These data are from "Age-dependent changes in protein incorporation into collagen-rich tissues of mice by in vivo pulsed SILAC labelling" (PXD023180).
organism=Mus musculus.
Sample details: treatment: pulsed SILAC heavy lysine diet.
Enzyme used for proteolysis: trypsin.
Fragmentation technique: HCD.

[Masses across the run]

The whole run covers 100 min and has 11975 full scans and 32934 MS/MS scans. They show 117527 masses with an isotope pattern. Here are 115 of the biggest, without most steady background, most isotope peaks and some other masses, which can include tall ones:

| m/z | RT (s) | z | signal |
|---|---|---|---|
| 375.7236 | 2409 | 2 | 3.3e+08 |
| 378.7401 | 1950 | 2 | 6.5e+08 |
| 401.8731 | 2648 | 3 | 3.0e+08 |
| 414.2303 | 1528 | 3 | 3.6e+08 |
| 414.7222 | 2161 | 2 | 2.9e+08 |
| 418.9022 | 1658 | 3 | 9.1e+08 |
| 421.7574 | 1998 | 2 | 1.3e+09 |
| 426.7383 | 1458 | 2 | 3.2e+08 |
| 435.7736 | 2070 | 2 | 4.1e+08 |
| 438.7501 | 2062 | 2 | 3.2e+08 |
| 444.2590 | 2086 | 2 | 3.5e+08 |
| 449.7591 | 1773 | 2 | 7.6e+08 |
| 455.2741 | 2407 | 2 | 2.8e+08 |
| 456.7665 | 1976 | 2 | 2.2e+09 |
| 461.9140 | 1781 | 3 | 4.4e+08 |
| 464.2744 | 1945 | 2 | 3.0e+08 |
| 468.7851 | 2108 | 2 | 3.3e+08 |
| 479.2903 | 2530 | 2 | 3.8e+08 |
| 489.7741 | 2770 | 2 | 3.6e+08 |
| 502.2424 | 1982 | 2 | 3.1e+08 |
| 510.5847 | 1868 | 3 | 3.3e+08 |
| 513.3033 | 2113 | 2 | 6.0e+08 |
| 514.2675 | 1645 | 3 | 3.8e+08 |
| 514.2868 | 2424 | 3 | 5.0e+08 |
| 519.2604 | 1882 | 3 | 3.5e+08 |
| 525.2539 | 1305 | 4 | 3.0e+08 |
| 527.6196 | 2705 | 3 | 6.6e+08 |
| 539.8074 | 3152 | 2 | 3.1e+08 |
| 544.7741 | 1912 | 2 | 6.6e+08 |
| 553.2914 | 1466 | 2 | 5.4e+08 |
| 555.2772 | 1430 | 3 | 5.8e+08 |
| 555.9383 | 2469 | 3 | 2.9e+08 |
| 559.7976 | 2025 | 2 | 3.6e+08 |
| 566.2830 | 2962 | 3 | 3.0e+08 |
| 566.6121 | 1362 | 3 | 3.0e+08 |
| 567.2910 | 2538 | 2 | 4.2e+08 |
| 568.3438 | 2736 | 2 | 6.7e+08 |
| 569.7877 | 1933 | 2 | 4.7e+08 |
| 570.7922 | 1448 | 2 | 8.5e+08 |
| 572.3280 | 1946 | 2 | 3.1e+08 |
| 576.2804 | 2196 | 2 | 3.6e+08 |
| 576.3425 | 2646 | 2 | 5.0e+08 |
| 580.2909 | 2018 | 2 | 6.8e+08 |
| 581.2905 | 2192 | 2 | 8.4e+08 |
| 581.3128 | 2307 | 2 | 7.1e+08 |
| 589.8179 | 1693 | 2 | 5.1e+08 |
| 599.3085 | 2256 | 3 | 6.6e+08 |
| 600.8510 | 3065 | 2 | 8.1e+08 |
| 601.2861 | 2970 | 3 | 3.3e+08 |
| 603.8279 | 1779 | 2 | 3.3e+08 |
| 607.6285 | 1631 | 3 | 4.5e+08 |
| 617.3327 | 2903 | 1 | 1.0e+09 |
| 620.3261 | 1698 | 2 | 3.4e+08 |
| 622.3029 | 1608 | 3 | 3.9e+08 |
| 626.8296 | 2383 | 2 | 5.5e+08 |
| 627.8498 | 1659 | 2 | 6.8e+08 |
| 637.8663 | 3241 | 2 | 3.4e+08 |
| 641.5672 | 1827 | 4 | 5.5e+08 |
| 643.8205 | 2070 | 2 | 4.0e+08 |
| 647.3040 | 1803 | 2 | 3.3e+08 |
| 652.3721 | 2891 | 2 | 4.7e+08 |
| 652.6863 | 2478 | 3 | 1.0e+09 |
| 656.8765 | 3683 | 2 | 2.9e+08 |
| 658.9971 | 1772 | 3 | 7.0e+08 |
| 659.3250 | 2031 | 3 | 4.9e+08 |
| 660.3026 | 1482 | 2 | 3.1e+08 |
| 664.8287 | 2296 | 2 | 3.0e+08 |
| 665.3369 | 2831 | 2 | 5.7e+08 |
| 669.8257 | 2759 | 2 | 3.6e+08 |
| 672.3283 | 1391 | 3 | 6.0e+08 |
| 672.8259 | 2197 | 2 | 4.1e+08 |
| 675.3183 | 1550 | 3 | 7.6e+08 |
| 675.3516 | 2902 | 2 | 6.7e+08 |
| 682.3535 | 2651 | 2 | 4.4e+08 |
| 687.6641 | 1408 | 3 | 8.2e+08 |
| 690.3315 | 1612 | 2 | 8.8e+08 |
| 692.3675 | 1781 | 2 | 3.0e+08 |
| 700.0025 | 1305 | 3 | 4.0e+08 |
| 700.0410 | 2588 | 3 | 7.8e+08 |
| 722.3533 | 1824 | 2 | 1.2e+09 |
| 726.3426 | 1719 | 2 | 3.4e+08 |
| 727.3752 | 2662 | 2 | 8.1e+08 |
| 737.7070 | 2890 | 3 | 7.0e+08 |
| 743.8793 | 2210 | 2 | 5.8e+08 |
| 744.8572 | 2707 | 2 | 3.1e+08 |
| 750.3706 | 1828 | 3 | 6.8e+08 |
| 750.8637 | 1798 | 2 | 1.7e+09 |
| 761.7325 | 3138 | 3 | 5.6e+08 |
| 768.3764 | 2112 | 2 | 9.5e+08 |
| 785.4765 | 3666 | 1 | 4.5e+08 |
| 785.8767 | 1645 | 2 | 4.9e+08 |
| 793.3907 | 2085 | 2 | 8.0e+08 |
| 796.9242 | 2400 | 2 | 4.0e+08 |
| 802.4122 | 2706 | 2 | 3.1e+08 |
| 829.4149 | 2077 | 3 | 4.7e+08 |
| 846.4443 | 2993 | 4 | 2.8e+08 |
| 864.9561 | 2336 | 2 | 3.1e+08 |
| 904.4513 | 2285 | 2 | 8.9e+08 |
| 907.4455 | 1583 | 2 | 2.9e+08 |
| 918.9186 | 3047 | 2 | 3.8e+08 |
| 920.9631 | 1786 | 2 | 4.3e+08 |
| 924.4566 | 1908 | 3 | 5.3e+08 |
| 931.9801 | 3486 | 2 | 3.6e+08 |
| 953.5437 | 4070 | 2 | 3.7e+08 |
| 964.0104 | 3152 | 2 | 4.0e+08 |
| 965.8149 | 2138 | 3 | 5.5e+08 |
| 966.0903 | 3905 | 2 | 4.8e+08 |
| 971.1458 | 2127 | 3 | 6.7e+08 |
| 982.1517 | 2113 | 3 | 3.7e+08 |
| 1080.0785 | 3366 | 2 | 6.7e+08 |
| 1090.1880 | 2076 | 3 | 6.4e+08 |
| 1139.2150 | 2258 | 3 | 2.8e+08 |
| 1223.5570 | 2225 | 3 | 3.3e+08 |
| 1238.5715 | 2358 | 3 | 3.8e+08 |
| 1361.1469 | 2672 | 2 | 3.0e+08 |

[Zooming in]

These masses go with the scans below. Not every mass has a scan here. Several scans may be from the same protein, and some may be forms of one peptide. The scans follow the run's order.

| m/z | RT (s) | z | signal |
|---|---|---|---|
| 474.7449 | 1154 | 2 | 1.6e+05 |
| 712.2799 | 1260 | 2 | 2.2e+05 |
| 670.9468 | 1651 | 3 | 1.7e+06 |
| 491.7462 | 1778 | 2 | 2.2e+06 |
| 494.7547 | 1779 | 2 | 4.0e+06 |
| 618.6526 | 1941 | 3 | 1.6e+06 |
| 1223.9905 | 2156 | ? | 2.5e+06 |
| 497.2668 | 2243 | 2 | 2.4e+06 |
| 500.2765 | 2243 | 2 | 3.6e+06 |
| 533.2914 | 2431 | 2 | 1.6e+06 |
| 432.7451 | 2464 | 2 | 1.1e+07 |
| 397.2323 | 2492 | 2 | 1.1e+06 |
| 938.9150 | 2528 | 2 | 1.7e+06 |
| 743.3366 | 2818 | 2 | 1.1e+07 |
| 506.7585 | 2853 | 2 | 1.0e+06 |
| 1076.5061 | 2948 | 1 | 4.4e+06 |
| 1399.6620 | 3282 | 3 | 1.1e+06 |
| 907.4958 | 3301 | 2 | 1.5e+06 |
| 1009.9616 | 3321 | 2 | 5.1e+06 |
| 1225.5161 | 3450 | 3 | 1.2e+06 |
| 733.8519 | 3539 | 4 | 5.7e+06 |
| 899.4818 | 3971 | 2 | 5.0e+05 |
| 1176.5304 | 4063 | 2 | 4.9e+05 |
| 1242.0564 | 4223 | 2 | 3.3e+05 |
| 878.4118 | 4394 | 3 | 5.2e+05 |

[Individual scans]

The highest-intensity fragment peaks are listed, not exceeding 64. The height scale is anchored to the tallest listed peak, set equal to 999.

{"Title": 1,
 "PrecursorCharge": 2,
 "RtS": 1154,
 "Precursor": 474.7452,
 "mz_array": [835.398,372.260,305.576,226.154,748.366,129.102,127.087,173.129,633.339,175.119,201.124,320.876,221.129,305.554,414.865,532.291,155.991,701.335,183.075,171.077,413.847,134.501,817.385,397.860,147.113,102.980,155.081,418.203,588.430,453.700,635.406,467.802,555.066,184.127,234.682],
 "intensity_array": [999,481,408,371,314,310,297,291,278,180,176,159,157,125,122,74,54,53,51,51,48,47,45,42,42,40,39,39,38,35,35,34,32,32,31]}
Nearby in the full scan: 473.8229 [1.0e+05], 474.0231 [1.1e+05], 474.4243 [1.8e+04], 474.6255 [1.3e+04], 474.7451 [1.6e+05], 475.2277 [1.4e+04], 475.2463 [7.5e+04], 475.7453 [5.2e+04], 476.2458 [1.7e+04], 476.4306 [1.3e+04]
Sequence: ISDTC(+57.02)PKK, near certain
Fragment matches:
147.113: y1
372.260: y3
532.291: y4
633.339: y5
748.366: y6
835.398: y7
418.203: y7 2+
201.124: b2
129.102: y1-H2O
817.385: y7-H2O
173.129: a2
226.154: internal-PK

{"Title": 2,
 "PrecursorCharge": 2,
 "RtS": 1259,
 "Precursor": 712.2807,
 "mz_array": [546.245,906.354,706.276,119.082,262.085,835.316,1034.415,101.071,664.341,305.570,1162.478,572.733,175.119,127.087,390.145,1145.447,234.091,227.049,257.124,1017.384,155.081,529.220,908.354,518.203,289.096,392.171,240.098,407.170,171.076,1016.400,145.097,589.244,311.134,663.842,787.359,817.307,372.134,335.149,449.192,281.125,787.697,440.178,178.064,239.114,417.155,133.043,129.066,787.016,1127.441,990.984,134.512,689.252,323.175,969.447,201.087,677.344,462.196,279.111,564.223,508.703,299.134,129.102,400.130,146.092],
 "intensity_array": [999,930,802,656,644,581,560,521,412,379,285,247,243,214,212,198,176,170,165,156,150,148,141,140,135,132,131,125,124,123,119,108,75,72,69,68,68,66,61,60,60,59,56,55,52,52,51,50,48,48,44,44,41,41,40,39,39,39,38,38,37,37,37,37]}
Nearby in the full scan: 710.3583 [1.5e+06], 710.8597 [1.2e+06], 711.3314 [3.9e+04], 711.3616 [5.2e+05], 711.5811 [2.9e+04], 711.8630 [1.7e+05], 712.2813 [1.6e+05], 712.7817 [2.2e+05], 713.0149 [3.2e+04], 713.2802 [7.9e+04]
Sequence: TC(+57.02)QQAEC(+57.02)PGGC(+57.02)R, near certain
Fragment matches:
175.119: y1
335.149: y2
392.171: y3
449.192: y4
546.245: y5
706.276: y6
835.316: y7
906.354: y8
1034.415: y9
1162.478: y10
262.085: b2
390.145: b3
518.203: b4
589.244: b5
529.220: y5-NH3
689.252: y6-NH3
817.307: y7-H2O
1016.400: y9-H2O
1017.384: y9-NH3
508.703: y9-H2O 2+
1145.447: y10-NH3
572.733: y10-H2O 2+
372.134: b3-H2O
234.091: a2
127.087: internal-PG-CO
155.081: internal-PG
201.087: internal-AE
257.124: internal-QQ
289.096: internal-C(+57.02)Q
417.155: internal-C(+57.02)QQ
101.071: immonium Q
133.043: immonium C(cam)

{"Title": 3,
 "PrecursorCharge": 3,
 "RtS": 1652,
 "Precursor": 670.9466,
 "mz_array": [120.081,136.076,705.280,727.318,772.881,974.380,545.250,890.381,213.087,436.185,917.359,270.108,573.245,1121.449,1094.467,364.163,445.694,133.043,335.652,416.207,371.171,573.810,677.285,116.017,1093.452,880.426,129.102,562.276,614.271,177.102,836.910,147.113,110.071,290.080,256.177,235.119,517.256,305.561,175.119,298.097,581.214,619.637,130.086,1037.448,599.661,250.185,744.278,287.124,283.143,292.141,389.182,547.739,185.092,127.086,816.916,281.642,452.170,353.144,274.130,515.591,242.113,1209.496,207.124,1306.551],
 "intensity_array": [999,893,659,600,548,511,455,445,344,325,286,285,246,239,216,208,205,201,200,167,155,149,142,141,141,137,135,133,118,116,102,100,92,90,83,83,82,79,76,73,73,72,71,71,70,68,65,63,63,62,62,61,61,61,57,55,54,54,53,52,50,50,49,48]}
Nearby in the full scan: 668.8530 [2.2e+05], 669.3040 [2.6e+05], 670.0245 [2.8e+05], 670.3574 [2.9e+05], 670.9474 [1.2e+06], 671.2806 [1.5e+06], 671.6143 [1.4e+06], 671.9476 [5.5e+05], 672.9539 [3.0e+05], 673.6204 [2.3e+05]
Sequence: RVC(+57.02)EC(+57.02)PDGFYGPHC(+57.02)EK, near certain
Fragment matches:
147.113: y1
436.185: y3
573.245: y4
287.124: y4 2+
335.652: y5 2+
727.318: y6
364.163: y6 2+
890.381: y7
445.694: y7 2+
1037.448: y8
1094.467: y9
547.739: y9 2+
1209.496: y10
1306.551: y11
256.177: b2
416.207: b3
545.250: b4
705.280: b5
353.144: b5 2+
917.359: b7
974.380: b8
1121.449: b9
129.102: y1-H2O
130.086: y1-NH3
120.081: b2-NH3 2+
517.256: a4
677.285: a5
1093.452: a9
185.092: internal-PD-CO
207.124: internal-PH-CO
213.087: internal-PD
235.119: internal-PH
270.108: internal-PDG
290.080: internal-C(+57.02)E
292.141: internal-GPH
298.097: internal-HC(+57.02)
452.170: internal-GPHC(+57.02)
110.071: immonium H
133.043: immonium C(cam)
136.076: immonium Y

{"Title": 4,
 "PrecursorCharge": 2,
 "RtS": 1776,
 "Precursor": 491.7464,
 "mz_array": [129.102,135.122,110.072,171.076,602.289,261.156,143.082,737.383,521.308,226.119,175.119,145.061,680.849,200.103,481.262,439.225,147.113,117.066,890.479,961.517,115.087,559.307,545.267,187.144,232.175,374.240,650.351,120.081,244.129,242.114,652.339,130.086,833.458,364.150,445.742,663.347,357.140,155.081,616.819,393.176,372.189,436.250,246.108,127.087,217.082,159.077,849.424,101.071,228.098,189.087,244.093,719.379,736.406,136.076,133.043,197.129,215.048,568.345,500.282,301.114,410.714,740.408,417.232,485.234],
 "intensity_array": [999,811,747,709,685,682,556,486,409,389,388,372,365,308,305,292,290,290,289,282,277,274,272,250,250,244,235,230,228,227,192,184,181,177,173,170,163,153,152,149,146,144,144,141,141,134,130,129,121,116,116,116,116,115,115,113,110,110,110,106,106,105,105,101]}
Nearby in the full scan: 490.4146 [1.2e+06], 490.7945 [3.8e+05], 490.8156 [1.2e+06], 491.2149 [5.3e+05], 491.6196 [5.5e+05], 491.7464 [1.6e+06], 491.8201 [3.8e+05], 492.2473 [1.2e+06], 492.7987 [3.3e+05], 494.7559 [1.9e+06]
Sequence: SGTSEFLNK, near certain
Fragment matches:
147.113: y1
261.156: y2
374.240: y3
521.308: y4
650.351: y5
737.383: y6
145.061: b2
246.108: b3
129.102: y1-H2O
130.086: y1-NH3
244.129: y2-NH3
719.379: y6-H2O
410.714: y7-H2O 2+
439.225: y8-H2O 2+
228.098: b3-H2O
117.066: a2
364.150: internal-SEF
120.081: immonium F

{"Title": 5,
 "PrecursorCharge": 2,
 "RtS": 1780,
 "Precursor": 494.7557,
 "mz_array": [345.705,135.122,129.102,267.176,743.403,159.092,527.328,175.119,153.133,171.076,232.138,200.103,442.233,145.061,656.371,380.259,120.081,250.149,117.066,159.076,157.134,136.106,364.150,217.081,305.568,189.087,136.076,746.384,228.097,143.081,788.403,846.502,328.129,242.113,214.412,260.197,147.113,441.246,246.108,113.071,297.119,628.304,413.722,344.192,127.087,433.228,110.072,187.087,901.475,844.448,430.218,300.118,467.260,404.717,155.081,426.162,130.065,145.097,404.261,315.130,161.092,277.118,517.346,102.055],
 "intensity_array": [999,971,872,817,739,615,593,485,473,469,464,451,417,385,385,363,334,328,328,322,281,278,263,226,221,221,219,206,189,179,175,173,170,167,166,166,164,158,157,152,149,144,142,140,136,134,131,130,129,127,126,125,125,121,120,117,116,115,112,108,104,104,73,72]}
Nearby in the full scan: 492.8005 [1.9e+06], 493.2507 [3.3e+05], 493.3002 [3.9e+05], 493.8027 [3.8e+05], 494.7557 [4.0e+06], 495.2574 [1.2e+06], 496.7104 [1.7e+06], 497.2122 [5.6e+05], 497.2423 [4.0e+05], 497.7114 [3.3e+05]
Compared with scan 4, the neutral mass is about 6.02 Da heavier. The peaks in common include scan 4's b2 and b3. Shifted by that mass: that scan's y1 to 153.133, y2 to 267.176, y3 to 380.259, y4 to 527.328, y5 to 656.371.
Sequence: SGTSEFLNK(+6.02), near certain
Fragment matches:
153.133: y1
267.176: y2
380.259: y3
527.328: y4
656.371: y5
743.403: y6
844.448: y7
901.475: y8
145.061: b2
246.108: b3
135.122: y1-H2O
136.106: y1-NH3
250.149: y2-NH3
413.722: y7-H2O 2+
442.233: y8-H2O 2+
228.097: b3-H2O
315.130: b4-H2O
117.066: a2
364.150: internal-SEF
102.055: immonium E
120.081: immonium F

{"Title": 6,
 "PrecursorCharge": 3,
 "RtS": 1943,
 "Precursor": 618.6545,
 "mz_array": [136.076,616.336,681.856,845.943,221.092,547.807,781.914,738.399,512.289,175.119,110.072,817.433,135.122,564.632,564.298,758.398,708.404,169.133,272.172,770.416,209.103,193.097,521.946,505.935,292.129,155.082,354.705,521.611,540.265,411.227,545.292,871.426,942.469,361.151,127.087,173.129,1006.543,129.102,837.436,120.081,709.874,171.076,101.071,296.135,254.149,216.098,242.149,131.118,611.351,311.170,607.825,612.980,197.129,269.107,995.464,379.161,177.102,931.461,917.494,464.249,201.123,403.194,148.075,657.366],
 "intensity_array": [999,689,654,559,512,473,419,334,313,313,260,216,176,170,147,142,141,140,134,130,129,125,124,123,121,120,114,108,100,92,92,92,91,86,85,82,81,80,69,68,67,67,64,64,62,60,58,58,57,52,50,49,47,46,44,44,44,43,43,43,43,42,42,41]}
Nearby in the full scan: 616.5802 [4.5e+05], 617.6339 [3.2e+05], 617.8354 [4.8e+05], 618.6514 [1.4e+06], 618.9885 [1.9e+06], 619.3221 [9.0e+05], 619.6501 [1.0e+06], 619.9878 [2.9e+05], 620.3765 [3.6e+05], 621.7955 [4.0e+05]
Sequence: YGASLMHAPRPAGAGLER, near certain
Fragment matches:
175.119: y1
770.416: y8
512.289: y10 2+
547.807: y11 2+
616.336: y12 2+
681.856: y13 2+
738.399: y14 2+
781.914: y15 2+
521.611: y15 3+
817.433: y16 2+
545.292: y16 3+
845.943: y17 2+
564.298: y17 3+
221.092: b2
292.129: b3
379.161: b4
1006.543: y10-NH3
607.825: y12-NH3 2+
837.436: y17-NH3 2+
361.151: b4-H2O
193.097: a2
612.980: parent-NH3 3+
173.129: internal-SL-CO
201.123: internal-SL
209.103: internal-HA
216.098: internal-GAS
242.149: internal-AGL
269.107: internal-MH
110.072: immonium H
136.076: immonium Y
521.946: y15 3+ isotope
564.632: y17 3+ isotope

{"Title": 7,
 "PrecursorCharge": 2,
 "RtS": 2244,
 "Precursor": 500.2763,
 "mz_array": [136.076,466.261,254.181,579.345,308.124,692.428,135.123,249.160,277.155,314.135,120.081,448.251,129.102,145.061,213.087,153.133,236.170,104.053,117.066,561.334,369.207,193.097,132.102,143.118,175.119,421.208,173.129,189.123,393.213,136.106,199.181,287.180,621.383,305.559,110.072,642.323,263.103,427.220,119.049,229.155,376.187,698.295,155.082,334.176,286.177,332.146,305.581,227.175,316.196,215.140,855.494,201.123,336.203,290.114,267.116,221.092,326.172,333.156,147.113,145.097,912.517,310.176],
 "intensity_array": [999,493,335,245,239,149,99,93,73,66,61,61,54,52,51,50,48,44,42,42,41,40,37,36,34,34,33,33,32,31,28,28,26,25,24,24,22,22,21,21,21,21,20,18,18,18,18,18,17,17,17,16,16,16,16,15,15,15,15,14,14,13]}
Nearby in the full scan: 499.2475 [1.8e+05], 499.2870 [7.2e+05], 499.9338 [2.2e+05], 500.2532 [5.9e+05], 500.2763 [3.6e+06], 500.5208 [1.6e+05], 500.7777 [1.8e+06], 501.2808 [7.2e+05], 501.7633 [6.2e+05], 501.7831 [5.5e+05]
Sequence: SGYLLPDTK(+6.02), near certain
Fragment matches:
153.133: y1
254.181: y2
369.207: y3
466.261: y4
579.345: y5
692.428: y6
855.494: y7
912.517: y8
145.061: b2
308.124: b3
421.208: b4
135.123: y1-H2O
136.106: y1-NH3
236.170: y2-H2O
448.251: y4-H2O
561.334: y5-H2O
290.114: b3-H2O
117.066: a2
393.213: a4
193.097: internal-GY-CO
199.181: internal-LL-CO
213.087: internal-PD
221.092: internal-GY
227.175: internal-LL
249.160: internal-YL-CO
277.155: internal-YL
314.135: internal-PDT
326.172: internal-LPD
334.176: internal-GYL
427.220: internal-LPDT
136.076: immonium Y

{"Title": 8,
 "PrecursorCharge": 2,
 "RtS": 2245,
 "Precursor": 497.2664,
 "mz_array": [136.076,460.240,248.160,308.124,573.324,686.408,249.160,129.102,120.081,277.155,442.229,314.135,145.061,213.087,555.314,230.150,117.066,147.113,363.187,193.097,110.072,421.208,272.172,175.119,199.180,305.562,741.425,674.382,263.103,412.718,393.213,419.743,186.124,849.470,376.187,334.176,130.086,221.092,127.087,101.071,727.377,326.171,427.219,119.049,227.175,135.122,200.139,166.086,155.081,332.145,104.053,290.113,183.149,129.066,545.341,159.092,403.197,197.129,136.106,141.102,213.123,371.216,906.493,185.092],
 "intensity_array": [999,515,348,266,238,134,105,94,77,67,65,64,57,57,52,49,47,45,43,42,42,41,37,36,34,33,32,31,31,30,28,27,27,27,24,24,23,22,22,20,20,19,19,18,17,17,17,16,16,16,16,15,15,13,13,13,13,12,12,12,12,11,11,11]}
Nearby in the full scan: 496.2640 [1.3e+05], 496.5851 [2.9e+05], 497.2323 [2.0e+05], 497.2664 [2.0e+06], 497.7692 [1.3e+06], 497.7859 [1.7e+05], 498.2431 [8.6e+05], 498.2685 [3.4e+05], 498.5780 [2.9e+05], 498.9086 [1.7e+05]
Compared with scan 7, this peptide measures about 6.02 Da lighter. Shared peaks include that scan's b2, b3 and b4. Shifted by that mass: scan 7's y1 to 147.113, y2 to 248.160, y3 to 363.187, y4 to 460.240, y5 to 573.324.
Sequence: SGYLLPDTK, near certain
Fragment matches:
147.113: y1
248.160: y2
363.187: y3
460.240: y4
573.324: y5
686.408: y6
849.470: y7
906.493: y8
145.061: b2
308.124: b3
421.208: b4
129.102: y1-H2O
130.086: y1-NH3
230.150: y2-H2O
442.229: y4-H2O
555.314: y5-H2O
290.113: b3-H2O
403.197: b4-H2O
117.066: a2
393.213: a4
185.092: internal-PD-CO
193.097: internal-GY-CO
199.180: internal-LL-CO
213.087: internal-PD
221.092: internal-GY
227.175: internal-LL
249.160: internal-YL-CO
277.155: internal-YL
314.135: internal-PDT
326.171: internal-LPD
334.176: internal-GYL
427.219: internal-LPDT
136.076: immonium Y

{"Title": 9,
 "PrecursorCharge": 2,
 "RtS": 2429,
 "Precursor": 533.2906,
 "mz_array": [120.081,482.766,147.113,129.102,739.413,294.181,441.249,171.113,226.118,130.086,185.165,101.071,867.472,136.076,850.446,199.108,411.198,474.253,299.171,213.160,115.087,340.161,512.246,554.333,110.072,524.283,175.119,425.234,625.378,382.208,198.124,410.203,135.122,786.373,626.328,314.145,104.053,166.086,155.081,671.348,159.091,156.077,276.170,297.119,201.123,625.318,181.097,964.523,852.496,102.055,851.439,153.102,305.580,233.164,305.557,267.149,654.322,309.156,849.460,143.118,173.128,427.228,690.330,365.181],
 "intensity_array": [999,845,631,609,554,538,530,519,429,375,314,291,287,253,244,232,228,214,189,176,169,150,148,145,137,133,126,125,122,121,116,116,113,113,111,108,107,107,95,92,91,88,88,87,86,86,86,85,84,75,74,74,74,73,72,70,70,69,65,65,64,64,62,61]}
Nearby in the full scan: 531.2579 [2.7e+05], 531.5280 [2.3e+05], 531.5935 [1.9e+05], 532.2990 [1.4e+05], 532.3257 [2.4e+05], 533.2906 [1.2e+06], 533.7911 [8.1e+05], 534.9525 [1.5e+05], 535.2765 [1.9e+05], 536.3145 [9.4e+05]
Sequence: TPQNAIFFK, near certain
Fragment matches:
147.113: y1
294.181: y2
441.249: y3
554.333: y4
739.413: y6
867.472: y7
964.523: y8
482.766: y8 2+
199.108: b2
512.246: b5
129.102: y1-H2O
130.086: y1-NH3
276.170: y2-H2O
850.446: y7-NH3
474.253: y8-NH3 2+
181.097: b2-H2O
309.156: b3-H2O
171.113: a2
299.171: a3
524.283: parent-H2O 2+
198.124: internal-PQ-CO
226.118: internal-PQ
314.145: internal-QNA
340.161: internal-PQN
411.198: internal-PQNA
427.228: internal-QNAI
671.348: internal-PQNAIF
101.071: immonium Q
120.081: immonium F

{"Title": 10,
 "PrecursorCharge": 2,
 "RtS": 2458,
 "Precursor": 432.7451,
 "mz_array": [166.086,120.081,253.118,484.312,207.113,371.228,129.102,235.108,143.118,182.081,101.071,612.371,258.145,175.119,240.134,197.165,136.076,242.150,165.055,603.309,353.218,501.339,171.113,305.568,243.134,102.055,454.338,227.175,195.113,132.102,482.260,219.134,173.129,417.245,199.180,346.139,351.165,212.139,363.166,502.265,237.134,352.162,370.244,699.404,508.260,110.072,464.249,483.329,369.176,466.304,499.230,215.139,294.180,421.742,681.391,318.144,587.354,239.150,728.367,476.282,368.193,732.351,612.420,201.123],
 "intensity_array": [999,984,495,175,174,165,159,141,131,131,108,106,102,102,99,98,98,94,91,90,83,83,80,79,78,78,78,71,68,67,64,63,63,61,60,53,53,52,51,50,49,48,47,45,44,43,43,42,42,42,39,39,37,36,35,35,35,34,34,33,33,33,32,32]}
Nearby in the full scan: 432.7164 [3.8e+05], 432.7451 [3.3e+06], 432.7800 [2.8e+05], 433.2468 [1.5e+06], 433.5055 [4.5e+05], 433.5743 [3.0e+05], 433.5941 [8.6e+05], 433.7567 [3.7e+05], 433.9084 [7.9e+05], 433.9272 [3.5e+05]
Sequence: KQLLESF, very likely
Fragment matches:
166.086: y1
253.118: y2
370.244: b3
483.329: b4
612.371: b5
699.404: b6
235.108: y2-H2O
239.150: b2-H2O
240.134: b2-NH3
353.218: b3-NH3
466.304: b4-NH3
681.391: b6-H2O
199.180: internal-LL-CO
215.139: internal-LE-CO
227.175: internal-LL
242.150: internal-QL
243.134: internal-LE
101.071: immonium Q
102.055: immonium E
120.081: immonium F

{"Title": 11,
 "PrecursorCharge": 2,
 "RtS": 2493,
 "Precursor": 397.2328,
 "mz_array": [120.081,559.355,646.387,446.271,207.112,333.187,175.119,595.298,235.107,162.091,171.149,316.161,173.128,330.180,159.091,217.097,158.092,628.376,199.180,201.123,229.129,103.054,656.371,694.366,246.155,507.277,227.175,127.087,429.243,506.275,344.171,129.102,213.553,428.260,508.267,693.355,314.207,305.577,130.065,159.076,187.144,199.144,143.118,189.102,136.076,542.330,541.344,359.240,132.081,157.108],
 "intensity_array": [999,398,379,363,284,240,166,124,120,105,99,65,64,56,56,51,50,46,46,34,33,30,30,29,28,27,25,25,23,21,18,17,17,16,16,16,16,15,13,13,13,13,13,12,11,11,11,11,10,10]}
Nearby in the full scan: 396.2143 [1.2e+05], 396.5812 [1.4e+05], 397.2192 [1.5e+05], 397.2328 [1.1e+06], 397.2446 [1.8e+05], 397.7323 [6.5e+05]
Sequence: FSLLSAR, near certain
Fragment matches:
175.119: y1
246.155: y2
333.187: y3
446.271: y4
559.355: y5
646.387: y6
235.107: b2
157.108: y1-H2O
158.092: y1-NH3
229.129: y2-NH3
316.161: y3-NH3
428.260: y4-H2O
429.243: y4-NH3
541.344: y5-H2O
542.330: y5-NH3
628.376: y6-H2O
217.097: b2-H2O
330.180: b3-H2O
207.112: a2
159.076: internal-SA
173.128: internal-SL-CO
199.180: internal-LL-CO
201.123: internal-SL
227.175: internal-LL
314.207: internal-SLL
120.081: immonium F

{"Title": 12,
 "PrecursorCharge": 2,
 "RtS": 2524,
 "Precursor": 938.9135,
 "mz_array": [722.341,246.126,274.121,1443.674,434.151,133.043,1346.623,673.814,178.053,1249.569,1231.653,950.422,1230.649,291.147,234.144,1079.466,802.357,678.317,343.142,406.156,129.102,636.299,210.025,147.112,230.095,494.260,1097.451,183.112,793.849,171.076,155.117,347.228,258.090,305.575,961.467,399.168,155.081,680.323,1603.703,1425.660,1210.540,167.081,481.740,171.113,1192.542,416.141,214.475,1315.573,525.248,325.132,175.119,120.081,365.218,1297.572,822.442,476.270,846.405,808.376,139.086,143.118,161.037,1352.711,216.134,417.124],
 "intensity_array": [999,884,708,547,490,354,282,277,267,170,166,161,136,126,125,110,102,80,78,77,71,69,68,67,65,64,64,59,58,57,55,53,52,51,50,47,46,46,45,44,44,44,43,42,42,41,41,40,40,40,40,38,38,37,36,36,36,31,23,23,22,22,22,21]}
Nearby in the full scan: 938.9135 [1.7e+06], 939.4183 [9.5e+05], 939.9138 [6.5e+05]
Sequence: C(+57.02)IC(+57.02)PPGLEGEQC(+57.02)ELSK, near certain
Fragment matches:
147.112: y1
234.144: y2
347.228: y3
476.270: y4
636.299: y5
950.422: y8
1079.466: y9
1192.542: y10
1249.569: y11
1346.623: y12
673.814: y12 2+
1443.674: y13
722.341: y13 2+
1603.703: y14
802.357: y14 2+
274.121: b2
434.151: b3
129.102: y1-H2O
216.134: y2-H2O
1425.660: y13-H2O
793.849: y14-NH3 2+
416.141: b3-H2O
133.043: a1
246.126: a2
406.156: a3
143.118: internal-GL-CO
155.081: internal-PG
171.113: internal-GL
230.095: internal-C(+57.02)P-CO
258.090: internal-C(+57.02)P
365.218: internal-PPGL
494.260: internal-PPGLE

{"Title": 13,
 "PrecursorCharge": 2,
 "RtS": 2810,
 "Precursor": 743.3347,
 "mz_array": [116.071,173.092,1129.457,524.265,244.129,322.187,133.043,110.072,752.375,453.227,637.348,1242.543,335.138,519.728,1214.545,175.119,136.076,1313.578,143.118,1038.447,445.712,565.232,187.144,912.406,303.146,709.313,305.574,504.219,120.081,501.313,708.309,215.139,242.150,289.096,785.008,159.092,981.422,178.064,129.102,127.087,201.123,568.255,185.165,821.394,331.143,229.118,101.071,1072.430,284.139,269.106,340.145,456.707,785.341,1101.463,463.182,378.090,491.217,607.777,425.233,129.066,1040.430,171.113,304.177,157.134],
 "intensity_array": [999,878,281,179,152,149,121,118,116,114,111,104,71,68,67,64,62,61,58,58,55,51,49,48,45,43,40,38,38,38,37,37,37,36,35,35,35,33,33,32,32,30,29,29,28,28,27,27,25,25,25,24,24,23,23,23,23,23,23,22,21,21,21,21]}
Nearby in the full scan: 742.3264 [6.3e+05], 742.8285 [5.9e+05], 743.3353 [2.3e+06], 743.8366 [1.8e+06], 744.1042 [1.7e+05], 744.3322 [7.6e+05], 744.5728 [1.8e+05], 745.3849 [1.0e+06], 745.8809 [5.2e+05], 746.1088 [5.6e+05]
Sequence: AIHMALDC(+57.02)C(+57.02)GIAGP, near certain
Fragment matches:
116.071: y1
173.092: y2
244.129: y3
322.187: b3
453.227: b4
524.265: b5
637.348: b6
752.375: b7
912.406: b8
456.707: b8 2+
1072.430: b9
1129.457: b10
565.232: b10 2+
1242.543: b11
1313.578: b12
304.177: b3-H2O
157.134: a2
425.233: a4
1101.463: a10
1214.545: a11
101.071: internal-AG-CO
129.066: internal-AG
143.118: internal-GI-CO
171.113: internal-GI
201.123: internal-LD-CO
229.118: internal-LD
242.150: internal-GIA
269.106: internal-HM
331.143: internal-C(+57.02)GI
340.145: internal-HMA
378.090: internal-C(+57.02)C(+57.02)G
110.072: immonium H
133.043: immonium C(cam)

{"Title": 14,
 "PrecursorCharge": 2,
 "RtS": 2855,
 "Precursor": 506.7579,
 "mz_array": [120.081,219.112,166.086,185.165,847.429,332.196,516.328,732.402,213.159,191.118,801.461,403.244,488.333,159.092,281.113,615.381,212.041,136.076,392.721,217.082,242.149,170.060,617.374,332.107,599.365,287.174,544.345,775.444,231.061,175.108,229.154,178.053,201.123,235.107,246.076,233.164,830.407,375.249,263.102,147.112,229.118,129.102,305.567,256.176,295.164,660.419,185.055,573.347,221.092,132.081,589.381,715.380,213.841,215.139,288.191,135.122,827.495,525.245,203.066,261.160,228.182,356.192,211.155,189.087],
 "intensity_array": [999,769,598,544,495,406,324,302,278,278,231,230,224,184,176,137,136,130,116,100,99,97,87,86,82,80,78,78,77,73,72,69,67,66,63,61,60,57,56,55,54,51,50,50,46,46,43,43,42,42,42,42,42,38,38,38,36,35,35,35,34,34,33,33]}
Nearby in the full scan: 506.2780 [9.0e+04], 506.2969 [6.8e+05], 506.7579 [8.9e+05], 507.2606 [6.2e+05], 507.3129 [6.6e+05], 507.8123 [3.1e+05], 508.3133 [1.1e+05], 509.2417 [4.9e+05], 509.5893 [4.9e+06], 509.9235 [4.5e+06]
Sequence: RVFITDDF, near certain
Fragment matches:
166.086: y1
281.113: y2
256.176: b2
403.244: b3
516.328: b4
617.374: b5
732.402: b6
847.429: b7
263.102: y2-H2O
599.365: b5-H2O
715.380: b6-NH3
830.407: b7-NH3
228.182: a2
375.249: a3
488.333: a4
589.381: a5
332.107: internal-TDD
120.081: immonium F

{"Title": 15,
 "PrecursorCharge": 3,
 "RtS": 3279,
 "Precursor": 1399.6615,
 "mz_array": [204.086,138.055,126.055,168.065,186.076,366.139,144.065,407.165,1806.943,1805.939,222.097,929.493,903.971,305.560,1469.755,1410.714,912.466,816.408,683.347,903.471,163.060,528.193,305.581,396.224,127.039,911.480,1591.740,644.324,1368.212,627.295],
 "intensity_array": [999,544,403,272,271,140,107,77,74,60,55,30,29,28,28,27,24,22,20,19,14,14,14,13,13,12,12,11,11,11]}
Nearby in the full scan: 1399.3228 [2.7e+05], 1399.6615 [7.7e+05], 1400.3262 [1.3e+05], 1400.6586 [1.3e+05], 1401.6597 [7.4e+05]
Sequence: no confident match

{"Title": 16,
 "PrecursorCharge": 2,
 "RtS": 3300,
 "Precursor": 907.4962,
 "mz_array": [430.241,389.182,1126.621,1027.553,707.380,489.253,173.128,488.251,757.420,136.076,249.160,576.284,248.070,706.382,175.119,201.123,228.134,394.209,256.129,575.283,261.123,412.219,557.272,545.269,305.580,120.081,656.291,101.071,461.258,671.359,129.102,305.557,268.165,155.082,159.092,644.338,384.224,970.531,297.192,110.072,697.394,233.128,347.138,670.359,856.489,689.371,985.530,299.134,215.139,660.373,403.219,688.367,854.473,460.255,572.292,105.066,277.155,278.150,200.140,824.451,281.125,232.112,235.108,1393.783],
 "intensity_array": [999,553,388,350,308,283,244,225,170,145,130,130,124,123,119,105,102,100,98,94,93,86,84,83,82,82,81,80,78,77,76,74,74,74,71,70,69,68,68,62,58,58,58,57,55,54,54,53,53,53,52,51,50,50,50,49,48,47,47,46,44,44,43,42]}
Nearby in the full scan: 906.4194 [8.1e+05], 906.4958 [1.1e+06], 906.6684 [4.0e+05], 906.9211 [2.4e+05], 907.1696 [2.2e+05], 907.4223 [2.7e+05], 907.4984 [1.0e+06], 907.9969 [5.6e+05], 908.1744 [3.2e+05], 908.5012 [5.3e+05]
Sequence: LYSGPGIVGNVLVDPSAR, near certain
Fragment matches:
175.119: y1
430.241: y4
545.269: y5
644.338: y6
757.420: y7
856.489: y8
970.531: y9
1027.553: y10
1126.621: y11
1393.783: y14
697.394: y14 2+
277.155: b2
575.283: b6
688.367: b7
557.272: b6-H2O
670.359: b7-H2O
249.160: a2
660.373: a7
256.129: internal-PSA
268.165: internal-PGI
299.134: internal-SGPG
384.224: internal-IVGN
136.076: immonium Y

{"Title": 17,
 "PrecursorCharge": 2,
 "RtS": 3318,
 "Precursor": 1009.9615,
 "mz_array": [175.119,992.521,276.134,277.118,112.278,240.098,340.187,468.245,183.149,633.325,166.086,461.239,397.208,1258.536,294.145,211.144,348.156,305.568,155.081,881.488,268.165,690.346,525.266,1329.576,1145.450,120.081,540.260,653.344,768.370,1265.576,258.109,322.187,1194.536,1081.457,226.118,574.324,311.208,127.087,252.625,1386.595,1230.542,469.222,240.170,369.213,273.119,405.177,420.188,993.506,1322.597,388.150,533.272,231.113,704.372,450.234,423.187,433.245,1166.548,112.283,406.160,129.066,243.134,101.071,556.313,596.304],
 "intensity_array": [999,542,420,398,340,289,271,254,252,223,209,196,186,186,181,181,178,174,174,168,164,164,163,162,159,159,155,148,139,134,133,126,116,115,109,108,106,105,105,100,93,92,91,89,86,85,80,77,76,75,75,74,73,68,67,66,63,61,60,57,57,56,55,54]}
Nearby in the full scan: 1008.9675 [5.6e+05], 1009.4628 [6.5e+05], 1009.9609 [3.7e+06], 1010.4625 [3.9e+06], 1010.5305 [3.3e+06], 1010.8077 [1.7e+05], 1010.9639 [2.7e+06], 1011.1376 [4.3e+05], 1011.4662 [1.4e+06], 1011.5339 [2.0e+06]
Sequence: AIHM(+15.99)ALDC(+57.02)C(+57.02)GIAGPLEQF, near certain
Fragment matches:
166.086: y1
294.145: y2
423.187: y3
633.325: y5
690.346: y6
322.187: b3
469.222: b4
540.260: b5
653.344: b6
768.370: b7
1145.450: b10
1258.536: b11
1329.576: b12
1386.595: b13
276.134: y2-H2O
277.118: y2-NH3
405.177: y3-H2O
406.160: y3-NH3
704.372: b7-CH4SO
1081.457: b10-CH4SO
1194.536: b11-CH4SO
1265.576: b12-CH4SO
1322.597: b13-CH4SO
1230.542: a11
226.118: internal-AGP
268.165: internal-GPL
340.187: internal-PLE
397.208: internal-GPLE
468.245: internal-PLEQ
101.071: immonium Q
120.081: immonium F

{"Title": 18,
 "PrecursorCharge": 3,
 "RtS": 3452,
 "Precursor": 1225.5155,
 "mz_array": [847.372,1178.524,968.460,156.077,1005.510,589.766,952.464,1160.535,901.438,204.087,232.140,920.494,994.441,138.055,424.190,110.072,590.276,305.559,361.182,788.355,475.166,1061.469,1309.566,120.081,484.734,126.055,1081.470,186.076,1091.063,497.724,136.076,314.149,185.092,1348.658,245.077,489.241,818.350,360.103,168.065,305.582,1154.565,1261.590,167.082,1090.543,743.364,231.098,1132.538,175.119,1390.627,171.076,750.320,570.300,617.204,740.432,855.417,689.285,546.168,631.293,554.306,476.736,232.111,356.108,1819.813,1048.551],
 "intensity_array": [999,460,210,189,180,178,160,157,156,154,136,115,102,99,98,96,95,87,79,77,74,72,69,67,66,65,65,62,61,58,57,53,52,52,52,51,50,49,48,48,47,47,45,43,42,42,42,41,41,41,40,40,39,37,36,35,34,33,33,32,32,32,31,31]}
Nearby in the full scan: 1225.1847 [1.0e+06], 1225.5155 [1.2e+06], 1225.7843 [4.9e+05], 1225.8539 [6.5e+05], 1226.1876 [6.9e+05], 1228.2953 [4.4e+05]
Sequence: SAGSDRDVLC(+57.02)VTEEDLAGEDEDMPSFPC(+57.02)TQEGR selected as M+2, near certain
Fragment matches:
175.119: y1
232.140: y2
361.182: y3
489.241: y4
750.320: y6
847.372: y7
424.190: y7 2+
994.441: y8
497.724: y8 2+
1081.470: y9
1178.524: y10
589.766: y10 2+
1309.566: y11
689.285: b7
788.355: b8
901.438: b9
1061.469: b10
1160.535: b11
1261.590: b12
631.293: b12 2+
1390.627: b13
1132.538: a11
167.082: internal-PS-H2O
185.092: internal-PS
231.098: internal-TE
245.077: internal-ED
360.103: internal-DED
475.166: internal-TEED
120.081: immonium F

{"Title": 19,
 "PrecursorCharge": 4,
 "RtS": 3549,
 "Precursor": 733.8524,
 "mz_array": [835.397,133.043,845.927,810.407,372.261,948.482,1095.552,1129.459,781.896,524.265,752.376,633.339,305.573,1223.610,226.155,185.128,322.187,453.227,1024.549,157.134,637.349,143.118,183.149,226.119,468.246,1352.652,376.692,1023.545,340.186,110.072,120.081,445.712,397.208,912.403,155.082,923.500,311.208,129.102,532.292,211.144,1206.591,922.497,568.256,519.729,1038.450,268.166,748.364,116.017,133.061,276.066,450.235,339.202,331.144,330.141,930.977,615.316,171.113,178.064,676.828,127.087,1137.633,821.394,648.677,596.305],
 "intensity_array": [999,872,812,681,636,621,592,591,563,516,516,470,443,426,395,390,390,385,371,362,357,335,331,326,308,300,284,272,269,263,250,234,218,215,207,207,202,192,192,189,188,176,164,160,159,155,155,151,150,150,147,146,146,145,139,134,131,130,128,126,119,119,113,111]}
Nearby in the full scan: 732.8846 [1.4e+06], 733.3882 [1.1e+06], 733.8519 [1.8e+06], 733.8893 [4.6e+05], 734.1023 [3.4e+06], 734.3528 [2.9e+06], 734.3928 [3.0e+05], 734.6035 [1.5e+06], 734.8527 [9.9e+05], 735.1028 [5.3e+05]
Relative to scan 13, this peptide measures about 1446.73 Da heavier. Recurring here: scan 13's b3, b4, b5, b6, b7, b8 and b10.
Sequence: AIHMALDC(+57.02)C(+57.02)GIAGPLEQFISDTC(+57.02)PKK, near certain
Fragment matches:
372.261: y3
532.292: y4
633.339: y5
748.364: y6
835.397: y7
948.482: y8
1095.552: y9
1223.610: y10
1352.652: y11
676.828: y11 2+
781.896: y13 2+
810.407: y14 2+
845.927: y15 2+
930.977: y17 2+
185.128: b2
322.187: b3
453.227: b4
524.265: b5
637.349: b6
752.376: b7
376.692: b7 2+
912.403: b8
1129.459: b10
129.102: y1-H2O
1206.591: y10-NH3
157.134: a2
127.087: internal-GP-CO
143.118: internal-GI-CO
155.082: internal-GP
171.113: internal-GI
183.149: internal-PL-CO
211.144: internal-PL
226.119: internal-AGP
226.155: internal-PK
268.166: internal-GPL
276.066: internal-DC(+57.02)
331.144: internal-C(+57.02)GI
339.202: internal-IAGP
340.186: internal-PLE
397.208: internal-GPLE
468.246: internal-PLEQ
615.316: internal-PLEQF
110.072: immonium H
120.081: immonium F
133.043: immonium C(cam)

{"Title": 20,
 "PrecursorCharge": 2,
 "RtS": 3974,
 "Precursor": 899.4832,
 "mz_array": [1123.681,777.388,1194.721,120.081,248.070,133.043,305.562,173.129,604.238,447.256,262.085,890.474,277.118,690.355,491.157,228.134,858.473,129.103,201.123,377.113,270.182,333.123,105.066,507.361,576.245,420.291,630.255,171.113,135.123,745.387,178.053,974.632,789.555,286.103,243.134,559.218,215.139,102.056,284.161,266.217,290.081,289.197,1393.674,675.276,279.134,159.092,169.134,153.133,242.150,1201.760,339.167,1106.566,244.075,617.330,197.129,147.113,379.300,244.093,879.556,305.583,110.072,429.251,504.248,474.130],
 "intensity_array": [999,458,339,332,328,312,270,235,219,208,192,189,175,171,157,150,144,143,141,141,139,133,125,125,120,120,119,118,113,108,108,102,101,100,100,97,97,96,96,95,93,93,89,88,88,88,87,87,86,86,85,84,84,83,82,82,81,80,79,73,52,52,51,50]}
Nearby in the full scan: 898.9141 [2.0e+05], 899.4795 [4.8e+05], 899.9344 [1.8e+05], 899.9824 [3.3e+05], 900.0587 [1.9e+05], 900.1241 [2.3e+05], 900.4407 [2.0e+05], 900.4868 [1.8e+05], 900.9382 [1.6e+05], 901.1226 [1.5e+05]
Sequence: SC(+57.02)ENLAPFSTALQLLK(+6.02), near certain
Fragment matches:
153.133: y1
266.217: y2
379.300: y3
507.361: y4
879.556: y8
1123.681: y10
1194.721: y11
248.070: b2
377.113: b3
491.157: b4
604.238: b5
675.276: b6
135.123: y1-H2O
474.130: b4-NH3
576.245: a5
890.474: parent-H2O 2+
429.251: internal-LAPF
504.248: internal-PFSTA
617.330: internal-PFSTAL
102.056: immonium E
120.081: immonium F
133.043: immonium C(cam)

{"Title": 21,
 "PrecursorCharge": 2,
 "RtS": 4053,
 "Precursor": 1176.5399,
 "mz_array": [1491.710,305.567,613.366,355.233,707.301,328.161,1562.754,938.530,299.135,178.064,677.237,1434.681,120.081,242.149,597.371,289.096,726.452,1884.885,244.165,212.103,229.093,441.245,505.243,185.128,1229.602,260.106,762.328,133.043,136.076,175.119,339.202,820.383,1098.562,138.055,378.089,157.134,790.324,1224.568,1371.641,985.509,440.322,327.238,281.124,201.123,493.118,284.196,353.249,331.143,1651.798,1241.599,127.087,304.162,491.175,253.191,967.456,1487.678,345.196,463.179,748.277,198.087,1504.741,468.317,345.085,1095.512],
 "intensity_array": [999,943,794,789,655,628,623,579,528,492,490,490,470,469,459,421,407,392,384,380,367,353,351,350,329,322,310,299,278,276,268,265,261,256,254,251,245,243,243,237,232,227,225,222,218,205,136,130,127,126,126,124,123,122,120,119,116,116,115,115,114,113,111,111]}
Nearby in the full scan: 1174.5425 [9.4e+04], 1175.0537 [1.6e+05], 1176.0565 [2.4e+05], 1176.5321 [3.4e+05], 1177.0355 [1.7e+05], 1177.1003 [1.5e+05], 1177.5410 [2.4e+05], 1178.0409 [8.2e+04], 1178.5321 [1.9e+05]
Sequence: ALDC(+57.02)C(+57.02)GIAGPLEQFISDTC(+57.02)PK, near certain
Fragment matches:
244.165: y2
505.243: y4
707.301: y6
820.383: y7
967.456: y8
1095.512: y9
1224.568: y10
1434.681: y12
1491.710: y13
1562.754: y14
185.128: b2
677.237: b6
790.324: b7
157.134: a2
762.328: a7
242.149: internal-GIA
331.143: internal-C(+57.02)GI
339.202: internal-IAGP
378.089: internal-C(+57.02)C(+57.02)G
491.175: internal-C(+57.02)C(+57.02)GI
493.118: internal-DC(+57.02)C(+57.02)G
120.081: immonium F
133.043: immonium C(cam)

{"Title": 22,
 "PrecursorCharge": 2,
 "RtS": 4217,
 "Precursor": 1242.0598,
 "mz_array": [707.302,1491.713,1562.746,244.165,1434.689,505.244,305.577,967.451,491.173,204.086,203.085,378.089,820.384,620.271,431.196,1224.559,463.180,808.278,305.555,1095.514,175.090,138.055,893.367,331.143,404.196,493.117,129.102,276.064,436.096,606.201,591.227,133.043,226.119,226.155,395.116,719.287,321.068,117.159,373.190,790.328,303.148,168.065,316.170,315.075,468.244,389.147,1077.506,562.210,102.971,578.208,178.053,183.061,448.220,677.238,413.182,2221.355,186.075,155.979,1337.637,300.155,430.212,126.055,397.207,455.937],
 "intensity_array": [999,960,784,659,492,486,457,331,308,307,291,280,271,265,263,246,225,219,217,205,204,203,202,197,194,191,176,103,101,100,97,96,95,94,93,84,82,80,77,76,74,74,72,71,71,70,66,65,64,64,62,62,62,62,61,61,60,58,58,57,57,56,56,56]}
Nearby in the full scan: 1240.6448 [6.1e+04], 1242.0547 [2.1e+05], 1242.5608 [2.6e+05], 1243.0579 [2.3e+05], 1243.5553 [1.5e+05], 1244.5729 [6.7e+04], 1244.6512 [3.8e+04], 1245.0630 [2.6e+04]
Against scan 21, the neutral mass is about 131.04 Da heavier. Shared peaks include that scan's y6, y7, y8, y9, y10, y12, y13 and y14. Moved by the same mass: scan 21's b2 to 316.170 (b3 here), b6 to 808.278 (b7 here).
Sequence: MALDC(+57.02)C(+57.02)GIAGPLEQFISDTC(+57.02)PK, near certain
Fragment matches:
244.165: y2
404.196: y3
505.244: y4
620.271: y5
707.302: y6
820.384: y7
967.451: y8
1095.514: y9
1224.559: y10
1337.637: y11
1434.689: y12
1491.713: y13
1562.746: y14
203.085: b2
316.170: b3
431.196: b4
591.227: b5
808.278: b7
129.102: y1-H2O
226.155: y2-H2O
1077.506: y9-H2O
413.182: b4-H2O
175.090: a2
226.119: internal-AGP
276.064: internal-DC(+57.02)
300.155: internal-ALD
321.068: internal-C(+57.02)C(+57.02)
331.143: internal-C(+57.02)GI
378.089: internal-C(+57.02)C(+57.02)G
389.147: internal-LDC(+57.02)
397.207: internal-GPLE
436.096: internal-DC(+57.02)C(+57.02)
468.244: internal-PLEQ
491.173: internal-C(+57.02)C(+57.02)GI
493.117: internal-DC(+57.02)C(+57.02)G
133.043: immonium C(cam)

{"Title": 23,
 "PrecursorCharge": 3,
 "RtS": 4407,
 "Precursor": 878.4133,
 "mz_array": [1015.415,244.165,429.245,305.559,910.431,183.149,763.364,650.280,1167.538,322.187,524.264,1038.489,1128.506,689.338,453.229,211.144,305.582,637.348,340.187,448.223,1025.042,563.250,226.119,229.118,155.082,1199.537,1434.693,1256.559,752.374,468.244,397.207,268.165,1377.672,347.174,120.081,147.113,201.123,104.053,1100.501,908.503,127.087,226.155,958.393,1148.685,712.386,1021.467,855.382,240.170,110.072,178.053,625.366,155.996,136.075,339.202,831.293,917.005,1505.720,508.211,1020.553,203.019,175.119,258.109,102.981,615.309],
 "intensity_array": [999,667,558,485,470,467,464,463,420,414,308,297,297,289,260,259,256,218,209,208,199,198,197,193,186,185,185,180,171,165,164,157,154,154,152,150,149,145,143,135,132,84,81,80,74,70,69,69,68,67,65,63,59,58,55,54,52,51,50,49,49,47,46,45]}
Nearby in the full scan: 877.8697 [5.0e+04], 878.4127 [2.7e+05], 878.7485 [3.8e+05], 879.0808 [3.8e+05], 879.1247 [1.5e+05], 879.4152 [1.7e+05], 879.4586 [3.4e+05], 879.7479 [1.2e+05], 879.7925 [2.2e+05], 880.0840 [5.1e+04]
Relative to scan 21, the neutral mass is about 281.15 Da heavier. Shared peaks include that scan's y2. Shifted by that mass: scan 21's b6 to 958.393 (b9 here), y10 to 1505.720 (y14 here).
Sequence: AIHMALDCCGIAGPLEQFISDTCPK, near certain
Fragment matches:
147.113: y1
244.165: y2
347.174: y3
448.223: y4
563.250: y5
650.280: y6
763.364: y7
910.431: y8
1038.489: y9
1167.538: y10
1377.672: y12
689.338: y12 2+
1434.693: y13
1505.720: y14
322.187: b3
453.229: b4
524.264: b5
637.348: b6
752.374: b7
855.382: b8
958.393: b9
1015.415: b10
508.211: b10 2+
1128.506: b11
1199.537: b12
1256.559: b13
226.155: y2-H2O
1021.467: y9-NH3
1100.501: a11
127.087: internal-GP-CO
155.082: internal-GP
183.149: internal-PL-CO
201.123: internal-IS
211.144: internal-PL
226.119: internal-AGP
229.118: internal-LD
258.109: internal-EQ
268.165: internal-GPL
339.202: internal-IAGP
340.187: internal-PLE
397.207: internal-GPLE
468.244: internal-PLEQ
615.309: internal-PLEQF
104.053: immonium M
110.072: immonium H
120.081: immonium F

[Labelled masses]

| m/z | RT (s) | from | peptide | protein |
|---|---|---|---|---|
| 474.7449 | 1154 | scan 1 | ISDTC(+57.02)PKK | Cd9 |
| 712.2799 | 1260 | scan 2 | TC(+57.02)QQAEC(+57.02)PGGC(+57.02)R | Wif1 |
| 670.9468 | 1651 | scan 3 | RVC(+57.02)EC(+57.02)PDGFYGPHC(+57.02)EK | Wif1 |
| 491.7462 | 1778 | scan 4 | SGTSEFLNK | Hsp90b1 |
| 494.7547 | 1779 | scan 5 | SGTSEFLNK(+6.02) | Hsp90b1 |
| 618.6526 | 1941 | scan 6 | YGASLMHAPRPAGAGLER | Wif1 |
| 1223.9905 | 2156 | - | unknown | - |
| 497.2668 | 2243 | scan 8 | SGYLLPDTK | Hsp90b1 |
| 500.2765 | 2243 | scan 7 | SGYLLPDTK(+6.02) | Hsp90b1 |
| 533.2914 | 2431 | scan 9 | TPQNAIFFK | Wif1 |
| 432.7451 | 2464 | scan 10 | KQLLESF | Cd9 |
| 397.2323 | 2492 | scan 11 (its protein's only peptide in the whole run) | FSLLSAR | Scara3 (rests on one peptide) |
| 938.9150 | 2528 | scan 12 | C(+57.02)IC(+57.02)PPGLEGEQC(+57.02)ELSK | Wif1 |
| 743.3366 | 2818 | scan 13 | AIHMALDC(+57.02)C(+57.02)GIAGP | Cd9 |
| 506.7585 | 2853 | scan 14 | RVFITDDF | Hsp90b1 |
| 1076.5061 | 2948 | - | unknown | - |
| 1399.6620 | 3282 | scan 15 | unknown | - |
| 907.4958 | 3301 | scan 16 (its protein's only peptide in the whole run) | LYSGPGIVGNVLVDPSAR | Gmppb (rests on one peptide) |
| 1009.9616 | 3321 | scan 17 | AIHM(+15.99)ALDC(+57.02)C(+57.02)GIAGPLEQF | Cd9 |
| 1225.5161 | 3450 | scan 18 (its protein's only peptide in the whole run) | SAGSDRDVLC(+57.02)VTEEDLAGEDEDMPSFPC(+57.02)TQEGR selected as M+2 | Scara3 (rests on one peptide) |
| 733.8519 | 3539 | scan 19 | AIHMALDC(+57.02)C(+57.02)GIAGPLEQFISDTC(+57.02)PKK | Cd9 |
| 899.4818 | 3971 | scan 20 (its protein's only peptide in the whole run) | SC(+57.02)ENLAPFSTALQLLK(+6.02) | Aimp2 (rests on one peptide) |
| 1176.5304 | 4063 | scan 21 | ALDC(+57.02)C(+57.02)GIAGPLEQFISDTC(+57.02)PK | Cd9 |
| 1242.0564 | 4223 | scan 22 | MALDC(+57.02)C(+57.02)GIAGPLEQFISDTC(+57.02)PK | Cd9 |
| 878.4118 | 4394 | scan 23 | AIHMALDCCGIAGPLEQFISDTCPK | Cd9 |

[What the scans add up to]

- Scans 1, 10, 13, 17, 19, 21, 22 and 23: 8 peptides of CD9 antigen (Cd9, P40240). These scans cover residues 143-174 of its 226 residues.
- Scans 2, 3, 6, 9 and 12: 5 peptides of Wnt inhibitory factor 1 (Wif1, Q9WUA1). These scans cover residues 167-187, 196-211, 262-277 and 341-358 of its 379 residues.
- Scans 4, 5, 7, 8 and 14: 3 peptides of Endoplasmin (Hsp90b1, P08113). These scans cover residues 169-177, 415-422 and 725-733 of its 802 residues.
- Scans 11 and 18: 2 peptides of Scavenger receptor class A member 3 (Scara3, Q8C850). These scans cover residues 5-37 and 417-423 of its 606 residues.